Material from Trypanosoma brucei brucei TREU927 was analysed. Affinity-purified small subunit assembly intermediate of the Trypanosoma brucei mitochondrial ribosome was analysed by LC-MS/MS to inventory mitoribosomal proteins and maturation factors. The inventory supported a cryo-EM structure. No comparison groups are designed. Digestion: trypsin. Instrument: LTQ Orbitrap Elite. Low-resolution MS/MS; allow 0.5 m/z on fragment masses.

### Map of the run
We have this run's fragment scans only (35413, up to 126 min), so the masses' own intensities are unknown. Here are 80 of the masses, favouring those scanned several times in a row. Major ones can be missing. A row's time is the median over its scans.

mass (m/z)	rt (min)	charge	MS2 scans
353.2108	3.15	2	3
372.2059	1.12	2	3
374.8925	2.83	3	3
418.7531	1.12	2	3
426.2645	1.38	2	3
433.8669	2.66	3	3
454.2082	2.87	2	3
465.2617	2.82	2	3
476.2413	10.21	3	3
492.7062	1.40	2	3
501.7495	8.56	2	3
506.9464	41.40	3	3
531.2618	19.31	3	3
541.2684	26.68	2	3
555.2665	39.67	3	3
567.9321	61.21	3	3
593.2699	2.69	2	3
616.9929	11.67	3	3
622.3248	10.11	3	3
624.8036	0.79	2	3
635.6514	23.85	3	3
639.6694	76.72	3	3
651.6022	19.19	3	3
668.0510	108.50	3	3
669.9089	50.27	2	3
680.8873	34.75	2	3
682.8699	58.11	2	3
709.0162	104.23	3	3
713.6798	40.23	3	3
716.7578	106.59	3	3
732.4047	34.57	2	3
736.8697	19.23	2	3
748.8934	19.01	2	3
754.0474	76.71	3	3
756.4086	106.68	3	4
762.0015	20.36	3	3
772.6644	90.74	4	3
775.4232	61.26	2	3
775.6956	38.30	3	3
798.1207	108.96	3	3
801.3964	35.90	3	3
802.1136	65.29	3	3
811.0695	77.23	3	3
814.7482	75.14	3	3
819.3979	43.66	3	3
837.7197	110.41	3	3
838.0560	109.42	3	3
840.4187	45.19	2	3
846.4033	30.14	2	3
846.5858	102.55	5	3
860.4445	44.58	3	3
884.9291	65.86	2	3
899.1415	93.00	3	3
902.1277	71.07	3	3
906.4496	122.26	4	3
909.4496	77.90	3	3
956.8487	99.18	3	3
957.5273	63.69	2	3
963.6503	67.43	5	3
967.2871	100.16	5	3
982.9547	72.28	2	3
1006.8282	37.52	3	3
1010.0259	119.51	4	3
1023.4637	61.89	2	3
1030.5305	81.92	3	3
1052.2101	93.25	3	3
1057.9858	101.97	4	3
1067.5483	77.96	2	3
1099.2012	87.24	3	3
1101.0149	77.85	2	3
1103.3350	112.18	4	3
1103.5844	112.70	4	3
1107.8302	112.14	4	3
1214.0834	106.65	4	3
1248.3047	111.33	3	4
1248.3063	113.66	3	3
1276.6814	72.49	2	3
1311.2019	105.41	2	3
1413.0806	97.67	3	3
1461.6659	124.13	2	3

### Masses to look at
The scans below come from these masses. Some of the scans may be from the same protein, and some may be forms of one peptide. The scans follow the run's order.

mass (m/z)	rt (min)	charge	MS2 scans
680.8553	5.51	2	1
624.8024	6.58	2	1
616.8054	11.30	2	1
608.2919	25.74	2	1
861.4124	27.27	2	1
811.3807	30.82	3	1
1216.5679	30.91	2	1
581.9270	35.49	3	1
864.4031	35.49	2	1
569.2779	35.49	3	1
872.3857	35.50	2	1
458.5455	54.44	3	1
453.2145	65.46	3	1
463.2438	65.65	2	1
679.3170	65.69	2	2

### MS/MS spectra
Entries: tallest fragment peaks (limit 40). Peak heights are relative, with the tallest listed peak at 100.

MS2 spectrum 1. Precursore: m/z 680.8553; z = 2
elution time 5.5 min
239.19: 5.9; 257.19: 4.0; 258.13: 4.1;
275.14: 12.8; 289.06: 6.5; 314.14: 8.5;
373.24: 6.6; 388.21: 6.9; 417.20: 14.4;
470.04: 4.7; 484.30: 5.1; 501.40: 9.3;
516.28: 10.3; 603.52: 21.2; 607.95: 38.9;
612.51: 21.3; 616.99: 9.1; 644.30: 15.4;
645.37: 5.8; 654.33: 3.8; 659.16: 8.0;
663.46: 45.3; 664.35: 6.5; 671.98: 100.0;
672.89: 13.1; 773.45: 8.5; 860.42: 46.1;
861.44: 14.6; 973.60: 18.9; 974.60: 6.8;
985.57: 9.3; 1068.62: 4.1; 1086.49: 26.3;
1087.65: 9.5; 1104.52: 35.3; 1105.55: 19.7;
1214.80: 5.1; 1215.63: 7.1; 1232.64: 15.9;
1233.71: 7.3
Ions assigned: y2 +NR 289.06 | y3 +Q 417.20 | y4 +V 516.28 | y5 +Q 644.30 | y6 +E 773.45 | y7 +S 860.42 | y8 +I 973.60 | y9 +M 1104.52 | y10 +Q 1232.64 | y10^2 616.99 | b2 +KQ 257.19 | b3 +M 388.21 | b4 +I 501.40 | y9-H2O 1086.49 | y10-NH3 1215.63 | y10-H2O^2 607.95 | b2-H2O 239.19 | b4-NH3 484.30 | p-H2O^2 671.98 | y5 13C 645.37 | y7 13C 861.44 | y8 13C 974.60 | y9-H2O 13C 1087.65 | y9 13C 1105.55 | y10 13C 1233.71
Plausible peptides:
#1 KQMISEQVQNR, probability 0.99
Source protein: Mitochondrial RNA binding complex 1 subunit (Tb10.70.7960, Q38CK0)

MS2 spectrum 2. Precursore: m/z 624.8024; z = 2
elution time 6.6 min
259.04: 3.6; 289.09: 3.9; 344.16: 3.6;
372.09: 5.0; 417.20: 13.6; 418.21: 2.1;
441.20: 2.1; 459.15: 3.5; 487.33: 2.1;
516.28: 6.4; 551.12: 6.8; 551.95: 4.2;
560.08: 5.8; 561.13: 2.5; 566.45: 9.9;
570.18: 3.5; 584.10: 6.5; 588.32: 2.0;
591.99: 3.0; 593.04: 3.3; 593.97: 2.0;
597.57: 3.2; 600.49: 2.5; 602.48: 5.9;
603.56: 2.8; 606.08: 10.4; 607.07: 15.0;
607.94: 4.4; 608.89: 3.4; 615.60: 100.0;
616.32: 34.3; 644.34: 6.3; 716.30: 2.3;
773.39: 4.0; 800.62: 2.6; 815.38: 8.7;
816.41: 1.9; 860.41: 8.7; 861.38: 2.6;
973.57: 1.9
Compared with scan 1, the neutral mass is about 112.11 Da lighter. Recurring here: scan 1's y2, y3, y4, y5, y6, y7 and y8.
Ions assigned: y2 +NR 289.09 | y3 +Q 417.20 | y4 +V 516.28 | y5 +Q 644.34 | y6 +E 773.39 | y7 +S 860.41 | y8 +I 973.57 | y8^2 487.33 | b2-NH3 259.04 | b3-NH3 372.09 | b4-NH3 459.15 | b5-NH3 588.32 | b6-NH3 716.30 | b7-NH3 815.38 | p-H2O^2 615.60 | y3 13C 418.21 | b7-NH3 13C 816.41 | y7 13C 861.38
Plausible peptides:
#1 QM[+15.9949]ISEQVQNR, probability 0.99
Source protein: Mitochondrial RNA binding complex 1 subunit (Tb10.70.7960, Q38CK0)

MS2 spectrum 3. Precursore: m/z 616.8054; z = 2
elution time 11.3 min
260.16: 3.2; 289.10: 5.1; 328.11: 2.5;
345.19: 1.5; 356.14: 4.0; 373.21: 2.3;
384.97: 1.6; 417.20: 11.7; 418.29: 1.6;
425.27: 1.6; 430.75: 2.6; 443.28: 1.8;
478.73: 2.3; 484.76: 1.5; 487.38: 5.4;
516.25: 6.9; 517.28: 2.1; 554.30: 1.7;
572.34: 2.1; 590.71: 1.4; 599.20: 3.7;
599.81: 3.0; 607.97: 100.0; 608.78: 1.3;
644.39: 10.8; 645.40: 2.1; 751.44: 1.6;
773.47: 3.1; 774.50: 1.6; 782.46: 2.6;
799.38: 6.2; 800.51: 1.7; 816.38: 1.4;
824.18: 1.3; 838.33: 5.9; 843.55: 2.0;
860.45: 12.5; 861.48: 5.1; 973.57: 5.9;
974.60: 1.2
Against scan 2, this peptide measures about 15.99 Da lighter. Shared peaks include that scan's y2, y3, y4, y5, y6, y7, y8 and y8^2.
Ions assigned: y2 +NR 289.10 | y3 +Q 417.20 | y4 +V 516.25 | y5 +Q 644.39 | y6 +E 773.47 | y7 +S 860.45 | y7^2 430.75 | y8 +I 973.57 | y8^2 487.38 | b2 +QM 260.16 | b3 +I 373.21 | b7 816.38 | b3-NH3 356.14 | b5-NH3 572.34 | b7-NH3 799.38 | p-H2O^2 607.97 | y3 13C 418.29 | y4 13C 517.28 | y5 13C 645.40 | y6 13C 774.50 | b7-NH3 13C 800.51 | y7 13C 861.48 | y8 13C 974.60
Plausible peptides:
#1 QMISEQVQNR, probability 0.99
Source protein: Mitochondrial RNA binding complex 1 subunit (Tb10.70.7960, Q38CK0)

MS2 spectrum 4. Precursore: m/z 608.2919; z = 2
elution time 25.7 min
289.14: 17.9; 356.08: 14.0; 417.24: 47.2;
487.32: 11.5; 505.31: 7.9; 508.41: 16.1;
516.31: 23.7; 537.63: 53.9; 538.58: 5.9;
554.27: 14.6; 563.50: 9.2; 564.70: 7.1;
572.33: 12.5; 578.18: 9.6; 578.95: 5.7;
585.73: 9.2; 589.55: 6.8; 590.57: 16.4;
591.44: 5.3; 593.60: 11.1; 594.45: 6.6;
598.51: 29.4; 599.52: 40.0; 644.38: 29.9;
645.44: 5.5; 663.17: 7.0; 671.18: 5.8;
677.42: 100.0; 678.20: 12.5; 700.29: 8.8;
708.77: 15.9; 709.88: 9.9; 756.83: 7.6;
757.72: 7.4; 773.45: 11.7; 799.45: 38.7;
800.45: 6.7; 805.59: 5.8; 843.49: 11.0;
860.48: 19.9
Against scan 3, this peptide measures about 17.03 Da lighter. Shared peaks include scan 3's y2, y3, y4, y5, y6, y7 and y8^2. Shifted by that mass: that scan's b3 to 356.08, b7 to 799.45.
Ions assigned: y2 +NR 289.14 | y3 +Q 417.24 | y4 +V 516.31 | y5 +Q 644.38 | y6 +E 773.45 | y7 +S 860.48 | y8^2 +I 487.32 | b3 +[-17.0265]-QMI 356.08 | b5 +SE 572.33 | b6 +Q 700.29 | b7 +V 799.45 | b5-H2O 554.27 | p-H2O^2 599.52 | y5 13C 645.44 | b7 13C 800.45
Plausible peptides:
#1 [-17.0265]-QMISEQVQNR, probability 0.99
Source protein: Mitochondrial RNA binding complex 1 subunit (Tb10.70.7960, Q38CK0)

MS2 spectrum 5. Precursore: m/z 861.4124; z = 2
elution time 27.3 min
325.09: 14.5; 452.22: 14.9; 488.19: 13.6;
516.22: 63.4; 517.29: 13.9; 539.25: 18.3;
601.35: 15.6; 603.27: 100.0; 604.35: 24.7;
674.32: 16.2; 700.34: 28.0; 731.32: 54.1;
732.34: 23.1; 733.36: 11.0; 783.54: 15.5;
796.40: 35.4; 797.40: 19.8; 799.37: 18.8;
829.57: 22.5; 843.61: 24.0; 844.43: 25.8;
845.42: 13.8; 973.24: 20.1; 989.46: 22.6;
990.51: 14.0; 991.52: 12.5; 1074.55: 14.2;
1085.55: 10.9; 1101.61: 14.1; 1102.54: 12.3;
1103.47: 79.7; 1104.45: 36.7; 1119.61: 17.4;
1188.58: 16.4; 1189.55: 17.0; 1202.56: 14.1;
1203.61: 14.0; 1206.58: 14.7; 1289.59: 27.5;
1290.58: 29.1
Ions assigned: y4 516.22 | y5 +S 603.27 | y6 +A 674.32 | y7 +G 731.32 | y9 +EE 989.46 | y10 +N 1103.47 | y11 +V 1202.56 | y12 +S 1289.59 | y14^2 +YL 783.54 | b7 733.36 | b11 1119.61 | b12 +S 1206.58 | b6-H2O 601.35 | b8-H2O 844.43 | b11-H2O 1101.61 | b12-H2O 1188.58 | b12-NH3 1189.55 | y4 13C 517.29 | y5 13C 604.35 | y7 13C 732.34 | y9 13C 990.51 | y10 13C 1104.45
Plausible peptides:
#1 VGYLSVNEEGASPM[+15.9949]PR, probability 0.99
Source protein: Mitochondrial RNA binding complex 1 subunit (Tb10.70.7960, Q38CK0)

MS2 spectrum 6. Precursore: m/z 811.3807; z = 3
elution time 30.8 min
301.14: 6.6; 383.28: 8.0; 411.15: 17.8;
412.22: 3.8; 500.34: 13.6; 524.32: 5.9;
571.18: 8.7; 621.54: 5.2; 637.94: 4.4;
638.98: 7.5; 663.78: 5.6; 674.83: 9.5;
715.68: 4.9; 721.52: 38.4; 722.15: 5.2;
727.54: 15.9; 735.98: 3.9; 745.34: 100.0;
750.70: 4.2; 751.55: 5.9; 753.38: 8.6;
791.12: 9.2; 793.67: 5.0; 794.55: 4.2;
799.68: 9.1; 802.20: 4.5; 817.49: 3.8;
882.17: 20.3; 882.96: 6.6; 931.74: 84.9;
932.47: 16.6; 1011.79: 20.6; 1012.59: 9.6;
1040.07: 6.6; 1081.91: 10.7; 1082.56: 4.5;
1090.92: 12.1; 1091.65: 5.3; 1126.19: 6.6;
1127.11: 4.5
Ions assigned: y4 411.15 | y5 +C[+57.0215] 571.18 | b16^2 817.49 | b17^2 +E 882.17 | b18^2 +V 931.74 | b19^2 +C[+57.0215] 1011.79 | b19^3 674.83 | b20^2 +G 1040.07 | b21^2 +T 1090.92 | b21^3 727.54 | b22^2 +A 1126.19 | b21-H2O^3 721.52 | y4 13C 412.22
Plausible peptides:
#1 RPAASFVDAPTPTHNAEVC[+57.0215]GTAY, probability 0.90
Source protein: Mitochondrial RNA binding complex 1 subunit (Tb10.70.7960, Q38CK0)

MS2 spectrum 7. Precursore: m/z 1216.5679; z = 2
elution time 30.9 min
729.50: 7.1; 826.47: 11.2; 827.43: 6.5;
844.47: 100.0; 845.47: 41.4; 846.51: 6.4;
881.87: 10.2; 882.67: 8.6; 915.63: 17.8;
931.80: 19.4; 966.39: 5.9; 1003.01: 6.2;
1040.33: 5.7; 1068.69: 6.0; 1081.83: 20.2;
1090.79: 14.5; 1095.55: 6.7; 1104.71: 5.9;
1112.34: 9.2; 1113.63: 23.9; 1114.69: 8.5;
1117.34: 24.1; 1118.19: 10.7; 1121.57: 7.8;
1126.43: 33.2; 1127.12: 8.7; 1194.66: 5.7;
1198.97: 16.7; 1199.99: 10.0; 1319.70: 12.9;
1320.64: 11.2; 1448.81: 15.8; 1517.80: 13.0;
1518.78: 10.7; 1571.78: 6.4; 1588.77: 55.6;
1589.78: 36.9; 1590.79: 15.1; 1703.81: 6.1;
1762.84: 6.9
The same neutral mass as scan 6, in a different charge state and at about the same time. The peaks in common include scan 6's b18^2, b21^2 and b22^2.
Ions assigned: y10 1121.57 | y12 +PT 1319.70 | y14 +PT 1517.80 | y15 +A 1588.77 | y16 +D 1703.81 | b7 729.50 | b8 +D 844.47 | b9 +A 915.63 | b11 +PT 1113.63 | b14 +PTH 1448.81 | b17 +NAE 1762.84 | b18^2 +V 931.80 | b21^2 +C[+57.0215]GT 1090.79 | b22^2 +A 1126.43 | y9-H2O 966.39 | y15-NH3 1571.78 | b8-H2O 826.47 | b11-H2O 1095.55 | b8 13C 845.47 | b11 13C 1114.69 | y12 13C 1320.64 | y14 13C 1518.78 | y15 13C 1589.78
Plausible peptides:
#1 RPAASFVDAPTPTHNAEVC[+57.0215]GTAY, probability 0.99
Source protein: Mitochondrial RNA binding complex 1 subunit (Tb10.70.7960, Q38CK0)

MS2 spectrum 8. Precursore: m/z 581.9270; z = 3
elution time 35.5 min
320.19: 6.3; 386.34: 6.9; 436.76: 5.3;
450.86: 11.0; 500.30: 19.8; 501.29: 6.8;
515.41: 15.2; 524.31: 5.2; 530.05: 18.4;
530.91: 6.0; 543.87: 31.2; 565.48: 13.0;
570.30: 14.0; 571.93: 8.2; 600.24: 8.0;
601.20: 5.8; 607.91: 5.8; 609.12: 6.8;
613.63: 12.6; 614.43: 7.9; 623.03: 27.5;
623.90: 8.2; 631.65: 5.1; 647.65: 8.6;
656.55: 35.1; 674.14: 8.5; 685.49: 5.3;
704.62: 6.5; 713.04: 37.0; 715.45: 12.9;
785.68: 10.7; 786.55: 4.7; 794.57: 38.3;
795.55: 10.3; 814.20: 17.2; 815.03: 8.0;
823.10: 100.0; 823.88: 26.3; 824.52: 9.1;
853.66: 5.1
Ions assigned: y4 500.30 | y7 +GAS 715.45 | y12^2 656.55 | y13^2 +L 713.04 | y14^2 +Y 794.57 | y15^2 +G 823.10 | b3 +VGY 320.19 | b8^2 450.86 | b9^2 +E 515.41 | b10^2 +G 543.87 | b12^2 +AS 623.03 | y5-NH3 or b11-H2O^2 570.30 | b15^2 or y14-H2O^2 785.68 | y4 13C 501.29
Plausible peptides:
#1 VGYLSVNEEGASPMPR with a calcium ion in place of two protons (+37.947 Da); the site is not settled, probability 0.40
#2 something unlisted, probability 0.60
Source protein: Mitochondrial RNA binding complex 1 subunit (Tb10.70.7960, Q38CK0), if the peptide is right

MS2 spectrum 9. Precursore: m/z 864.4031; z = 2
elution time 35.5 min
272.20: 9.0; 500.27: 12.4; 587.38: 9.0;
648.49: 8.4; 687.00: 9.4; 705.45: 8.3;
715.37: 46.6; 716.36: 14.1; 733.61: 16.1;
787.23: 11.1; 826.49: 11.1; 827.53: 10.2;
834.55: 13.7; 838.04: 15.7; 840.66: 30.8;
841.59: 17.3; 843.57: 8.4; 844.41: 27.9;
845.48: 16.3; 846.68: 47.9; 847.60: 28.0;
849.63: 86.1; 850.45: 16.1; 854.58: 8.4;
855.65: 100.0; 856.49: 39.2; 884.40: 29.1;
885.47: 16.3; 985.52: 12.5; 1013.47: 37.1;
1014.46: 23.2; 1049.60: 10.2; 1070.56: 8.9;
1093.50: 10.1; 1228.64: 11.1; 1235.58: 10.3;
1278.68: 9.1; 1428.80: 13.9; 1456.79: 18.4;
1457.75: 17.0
Ions assigned: y2 +PR 272.20 | y4 +PM 500.27 | y5 +S 587.38 | y7 +GA 715.37 | y8 +E 844.41 | y12^2 648.49 | b8 884.40 | b9 +E 1013.47 | b10 +G 1070.56 | b12 +AS 1228.64 | b14 +PM 1456.79 | y8-H2O 826.49 | a7 705.45 | a9 985.52 | p-H2O^2 855.65 | y8 13C 845.48 | b8 13C 885.47 | b9 13C 1014.46 | b14 13C 1457.75
Plausible peptides:
#1 VGYLSVNEEGASPMPR and a sodium ion in place of a proton (+21.982 Da), position not fixed by the fragments, probability 0.90
Source protein: Mitochondrial RNA binding complex 1 subunit (Tb10.70.7960, Q38CK0)

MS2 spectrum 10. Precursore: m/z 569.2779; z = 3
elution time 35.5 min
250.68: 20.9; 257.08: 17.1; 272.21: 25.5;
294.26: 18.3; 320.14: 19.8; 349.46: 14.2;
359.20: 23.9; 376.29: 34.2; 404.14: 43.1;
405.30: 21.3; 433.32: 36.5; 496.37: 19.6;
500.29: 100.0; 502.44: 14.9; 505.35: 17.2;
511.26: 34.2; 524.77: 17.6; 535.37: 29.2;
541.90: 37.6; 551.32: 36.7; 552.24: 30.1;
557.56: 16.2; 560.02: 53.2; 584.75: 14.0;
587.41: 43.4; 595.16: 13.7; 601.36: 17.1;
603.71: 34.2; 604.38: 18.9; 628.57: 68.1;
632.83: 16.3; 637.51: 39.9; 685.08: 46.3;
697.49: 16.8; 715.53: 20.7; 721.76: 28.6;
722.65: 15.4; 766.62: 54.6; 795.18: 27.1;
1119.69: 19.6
Compared with scan 5, this peptide measures about 16.00 Da lighter. Shared peaks include that scan's b11. Shifted by that mass: scan 5's y4 to 500.29, y5 to 587.41.
Ions assigned: y2 +PR 272.21 | y4 +PM 500.29 | y4^2 250.68 | y5 +S 587.41 | y5^2 294.26 | y12^2 637.51 | b3 +VGY 320.14 | b4 +L 433.32 | b9^2 496.37 | b10^2 +G 524.77 | b11 +A 1119.69 | b12^2 +S 603.71 | b15^2 +PMP 766.62 | y7-H2O 697.49 | y10-H2O^2 535.37 | y15-H2O^2 795.18 | b6-H2O 601.36 | b11-H2O^2 551.32 | y7 or b7-H2O 715.53
Plausible peptides:
#1 VGYLSVNEEGASPMPR, probability 0.90
Source protein: Mitochondrial RNA binding complex 1 subunit (Tb10.70.7960, Q38CK0)

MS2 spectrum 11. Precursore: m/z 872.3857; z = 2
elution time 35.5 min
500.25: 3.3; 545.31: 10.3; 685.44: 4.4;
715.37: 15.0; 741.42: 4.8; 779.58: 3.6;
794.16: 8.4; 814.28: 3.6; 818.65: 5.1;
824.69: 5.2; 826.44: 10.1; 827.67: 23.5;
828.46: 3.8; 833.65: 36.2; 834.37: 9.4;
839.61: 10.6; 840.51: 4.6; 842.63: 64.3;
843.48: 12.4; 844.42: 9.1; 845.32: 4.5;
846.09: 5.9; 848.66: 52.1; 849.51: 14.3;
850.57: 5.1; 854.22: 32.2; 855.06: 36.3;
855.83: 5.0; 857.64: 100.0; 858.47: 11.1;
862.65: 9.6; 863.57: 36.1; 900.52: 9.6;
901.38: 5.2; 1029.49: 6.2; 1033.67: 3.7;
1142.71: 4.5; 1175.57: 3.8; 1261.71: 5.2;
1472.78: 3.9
Ions assigned: y4 500.25 | b8 900.52 | b9 +E 1029.49 | b14 1472.78 | y8-H2O 826.44 | y7 or b7-H2O 715.37 | p-H2O^2 863.57 | b8 13C 901.38
Plausible peptides:
#1 VGYLSVNEEGASPMPR + a calcium ion in place of two protons (+37.947 Da) (site open), probability 0.35
#2 something unlisted, probability 0.65
Source protein: Mitochondrial RNA binding complex 1 subunit (Tb10.70.7960, Q38CK0), if the peptide is right

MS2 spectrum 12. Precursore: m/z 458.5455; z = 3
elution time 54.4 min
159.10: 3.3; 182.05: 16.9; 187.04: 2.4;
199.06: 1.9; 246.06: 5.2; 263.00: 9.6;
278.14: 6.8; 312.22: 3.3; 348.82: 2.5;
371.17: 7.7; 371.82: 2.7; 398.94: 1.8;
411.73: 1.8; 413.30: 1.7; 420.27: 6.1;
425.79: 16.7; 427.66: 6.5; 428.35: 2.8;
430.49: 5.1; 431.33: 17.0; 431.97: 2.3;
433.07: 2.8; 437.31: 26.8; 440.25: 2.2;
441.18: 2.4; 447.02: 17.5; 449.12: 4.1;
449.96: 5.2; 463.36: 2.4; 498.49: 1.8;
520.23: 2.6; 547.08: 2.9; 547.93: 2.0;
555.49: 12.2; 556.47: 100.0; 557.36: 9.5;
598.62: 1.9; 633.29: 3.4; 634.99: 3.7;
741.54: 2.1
Ions assigned: y2 +HR 312.22 | y4 +GW 555.49 | y4^2 278.14 | y6^2 +LW 427.66 | y7^2 +A 463.36 | y8^2 +W 556.47 | b2 +DM[+15.9949] 263.00 | b3 +W 449.12 | b4 +A 520.23 | b5 +L 633.29 | immonium W 159.10
Plausible peptides:
#1 DM[+15.9949]WALWGWHR, probability 0.99
Source protein: Mitochondrial RNA binding complex 1 subunit (Tb10.70.7960, Q38CK0)

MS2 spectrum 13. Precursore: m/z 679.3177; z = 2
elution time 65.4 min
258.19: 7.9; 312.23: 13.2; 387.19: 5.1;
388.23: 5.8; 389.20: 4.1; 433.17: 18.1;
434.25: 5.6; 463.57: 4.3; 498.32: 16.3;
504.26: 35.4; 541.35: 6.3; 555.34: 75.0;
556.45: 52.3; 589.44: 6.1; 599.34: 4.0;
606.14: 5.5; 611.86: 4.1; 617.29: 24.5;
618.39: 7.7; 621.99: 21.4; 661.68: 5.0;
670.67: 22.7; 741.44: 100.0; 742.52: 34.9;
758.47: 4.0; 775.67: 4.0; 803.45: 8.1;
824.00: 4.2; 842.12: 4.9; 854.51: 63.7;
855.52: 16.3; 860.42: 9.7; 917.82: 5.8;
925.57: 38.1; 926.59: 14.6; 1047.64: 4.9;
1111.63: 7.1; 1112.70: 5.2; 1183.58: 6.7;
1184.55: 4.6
Relative to scan 12, this peptide measures about 15.99 Da lighter. The peaks in common include scan 12's y2 and y4. Shifted by that mass: that scan's b3 to 433.17, b4 to 504.26, b5 to 617.29.
Ions assigned: y2 +HR 312.23 | y3 +W 498.32 | y4 +G 555.34 | y5 +W 741.44 | y6 +L 854.51 | y7 +A 925.57 | y8 +W 1111.63 | y9^2 +M 621.99 | b3 +DMW 433.17 | b4 +A 504.26 | b5 +L 617.29 | b6 +W 803.45 | b7 +G 860.42 | b9 +WH 1183.58 | b5-H2O 599.34 | p-H2O^2 670.67 | b3 13C 434.25 | b5 13C 618.39 | y5 13C 742.52 | y6 13C 855.52 | y7 13C 926.59 | y8 13C 1112.70 | b9 13C 1184.55
Plausible peptides:
#1 DMWALWGWHR, probability 0.99
Source protein: Mitochondrial RNA binding complex 1 subunit (Tb10.70.7960, Q38CK0)

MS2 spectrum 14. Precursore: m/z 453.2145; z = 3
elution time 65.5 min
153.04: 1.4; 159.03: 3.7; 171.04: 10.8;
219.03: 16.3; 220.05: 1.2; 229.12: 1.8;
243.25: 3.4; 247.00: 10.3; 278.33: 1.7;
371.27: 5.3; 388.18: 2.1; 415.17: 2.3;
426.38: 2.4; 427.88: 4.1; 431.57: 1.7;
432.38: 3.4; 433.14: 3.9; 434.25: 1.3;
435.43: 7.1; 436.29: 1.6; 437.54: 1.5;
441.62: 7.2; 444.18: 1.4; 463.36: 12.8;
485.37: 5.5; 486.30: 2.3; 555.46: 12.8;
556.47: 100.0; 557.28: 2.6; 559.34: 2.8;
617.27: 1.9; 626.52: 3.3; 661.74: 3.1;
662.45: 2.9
The same neutral mass as scan 13, at another charge and at about the same time. The peaks in common include that scan's b3, b5 and y4.
Ions assigned: y4 555.46 | y6^2 +LW 427.88 | y7^2 +A 463.36 | y8^2 +W 556.47 | b2 +DM 247.00 | b3 +W 433.14 | b5 +AL 617.27 | a2 219.03 | immonium W 159.03 | b3 13C 434.25
Plausible peptides:
#1 DMWALWGWHR, probability 0.99
Source protein: Mitochondrial RNA binding complex 1 subunit (Tb10.70.7960, Q38CK0)

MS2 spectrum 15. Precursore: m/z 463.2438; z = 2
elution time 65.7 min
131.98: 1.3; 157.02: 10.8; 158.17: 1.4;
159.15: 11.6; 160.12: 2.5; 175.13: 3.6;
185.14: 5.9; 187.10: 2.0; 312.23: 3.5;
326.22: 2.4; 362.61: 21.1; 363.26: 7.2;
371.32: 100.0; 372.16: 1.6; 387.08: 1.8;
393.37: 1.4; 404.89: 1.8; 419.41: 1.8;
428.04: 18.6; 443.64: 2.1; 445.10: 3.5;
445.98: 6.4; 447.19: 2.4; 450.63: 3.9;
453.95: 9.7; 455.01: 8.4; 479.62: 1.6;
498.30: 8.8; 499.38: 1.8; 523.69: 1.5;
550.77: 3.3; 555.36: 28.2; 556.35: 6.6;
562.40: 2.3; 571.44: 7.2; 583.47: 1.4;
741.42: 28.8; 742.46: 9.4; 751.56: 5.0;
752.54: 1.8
Compared with scan 13, the neutral mass is about 432.15 Da lighter. Recurring here: that scan's y2, y3, y4 and y5. Shifted by that mass: that scan's b5 to 185.14 (b2 here), b9 to 751.56 (b6 here).
Ions assigned: y1 +R 175.13 | y2 +H 312.23 | y3 +W 498.30 | y4 +G 555.36 | y5 +W 741.42 | y6^2 +L 428.04 | b2 +AL 185.14 | b6 751.56 | b3 or y5^2 371.32 | immonium W 159.15 | y3 13C 499.38 | y4 13C 556.35 | y5 13C 742.46 | b6 13C 752.54
Plausible peptides:
#1 ALWGWHR, probability 0.98
Source protein: Mitochondrial RNA binding complex 1 subunit (Tb10.70.7960, Q38CK0)

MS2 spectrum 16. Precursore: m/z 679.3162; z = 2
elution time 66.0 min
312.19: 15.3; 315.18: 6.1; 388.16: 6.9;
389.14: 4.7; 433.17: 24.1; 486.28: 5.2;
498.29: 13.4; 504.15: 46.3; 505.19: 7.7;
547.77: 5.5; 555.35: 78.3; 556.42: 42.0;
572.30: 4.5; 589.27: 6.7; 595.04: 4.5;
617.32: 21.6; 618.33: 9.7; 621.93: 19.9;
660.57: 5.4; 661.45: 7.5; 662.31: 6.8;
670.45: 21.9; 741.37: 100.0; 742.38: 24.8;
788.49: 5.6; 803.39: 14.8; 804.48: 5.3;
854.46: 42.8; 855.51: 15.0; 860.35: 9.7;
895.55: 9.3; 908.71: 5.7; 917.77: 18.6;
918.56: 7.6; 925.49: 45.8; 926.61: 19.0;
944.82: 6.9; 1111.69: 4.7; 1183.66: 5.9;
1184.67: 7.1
The same precursor as scan 13. The peaks in common include that scan's y2, y3, y4, y5, y6, y7, y8 and y9^2.
Ions assigned: y2 +HR 312.19 | y3 +W 498.29 | y4 +G 555.35 | y5 +W 741.37 | y6 +L 854.46 | y7 +A 925.49 | y8 +W 1111.69 | y9^2 +M 621.93 | b3 +DMW 433.17 | b4 +A 504.15 | b5 +L 617.32 | b6 +W 803.39 | b7 +G 860.35 | b9 +WH 1183.66 | b4-H2O 486.28 | a5 589.27 | p-H2O^2 670.45 | b4 13C 505.19 | b5 13C 618.33 | y5 13C 742.38 | b6 13C 804.48 | y6 13C 855.51 | y7 13C 926.61
Plausible peptides:
#1 DMWALWGWHR, probability 0.99
Source protein: Mitochondrial RNA binding complex 1 subunit (Tb10.70.7960, Q38CK0)

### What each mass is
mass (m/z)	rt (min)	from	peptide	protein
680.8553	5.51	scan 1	KQMISEQVQNR	Mitochondrial RNA binding complex 1 subunit (Q38CK0)
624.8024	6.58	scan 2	QM[+15.9949]ISEQVQNR	Mitochondrial RNA binding complex 1 subunit (Q38CK0)
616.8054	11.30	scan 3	QMISEQVQNR	Mitochondrial RNA binding complex 1 subunit (Q38CK0)
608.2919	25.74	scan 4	[-17.0265]-QMISEQVQNR	Mitochondrial RNA binding complex 1 subunit (Q38CK0)
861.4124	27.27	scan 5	VGYLSVNEEGASPM[+15.9949]PR	Mitochondrial RNA binding complex 1 subunit (Q38CK0)
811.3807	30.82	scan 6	RPAASFVDAPTPTHNAEVC[+57.0215]GTAY	Mitochondrial RNA binding complex 1 subunit (Q38CK0)
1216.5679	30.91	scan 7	RPAASFVDAPTPTHNAEVC[+57.0215]GTAY	Mitochondrial RNA binding complex 1 subunit (Q38CK0)
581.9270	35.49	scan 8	VGYLSVNEEGASPMPR, carrying a calcium ion in place of two protons (+37.947 Da) at an undetermined site (only a guess)	Mitochondrial RNA binding complex 1 subunit (Q38CK0), if the peptide is right
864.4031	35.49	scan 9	VGYLSVNEEGASPMPR with a sodium ion in place of a proton (+21.982 Da); the site is not settled	Mitochondrial RNA binding complex 1 subunit (Q38CK0)
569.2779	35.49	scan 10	VGYLSVNEEGASPMPR	Mitochondrial RNA binding complex 1 subunit (Q38CK0)
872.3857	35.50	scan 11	VGYLSVNEEGASPMPR + a calcium ion in place of two protons (+37.947 Da) (site open) (only a guess)	Mitochondrial RNA binding complex 1 subunit (Q38CK0), if the peptide is right
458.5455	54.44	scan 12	DM[+15.9949]WALWGWHR	Mitochondrial RNA binding complex 1 subunit (Q38CK0)
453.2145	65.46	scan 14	DMWALWGWHR	Mitochondrial RNA binding complex 1 subunit (Q38CK0)
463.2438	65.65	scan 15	ALWGWHR	Mitochondrial RNA binding complex 1 subunit (Q38CK0)
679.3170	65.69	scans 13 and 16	DMWALWGWHR	Mitochondrial RNA binding complex 1 subunit (Q38CK0)

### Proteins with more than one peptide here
- Scans 1, 2, 3, 4, 5, 6, 7, 9, 10, 12, 13, 14, 15 and 16: 6 peptides of Mitochondrial RNA binding complex 1 subunit (Tb10.70.7960, Q38CK0). These scans cover residues 239-264, 273-283 and 320-342 of its 342 residues. Scans 8 and 11 may belong here too.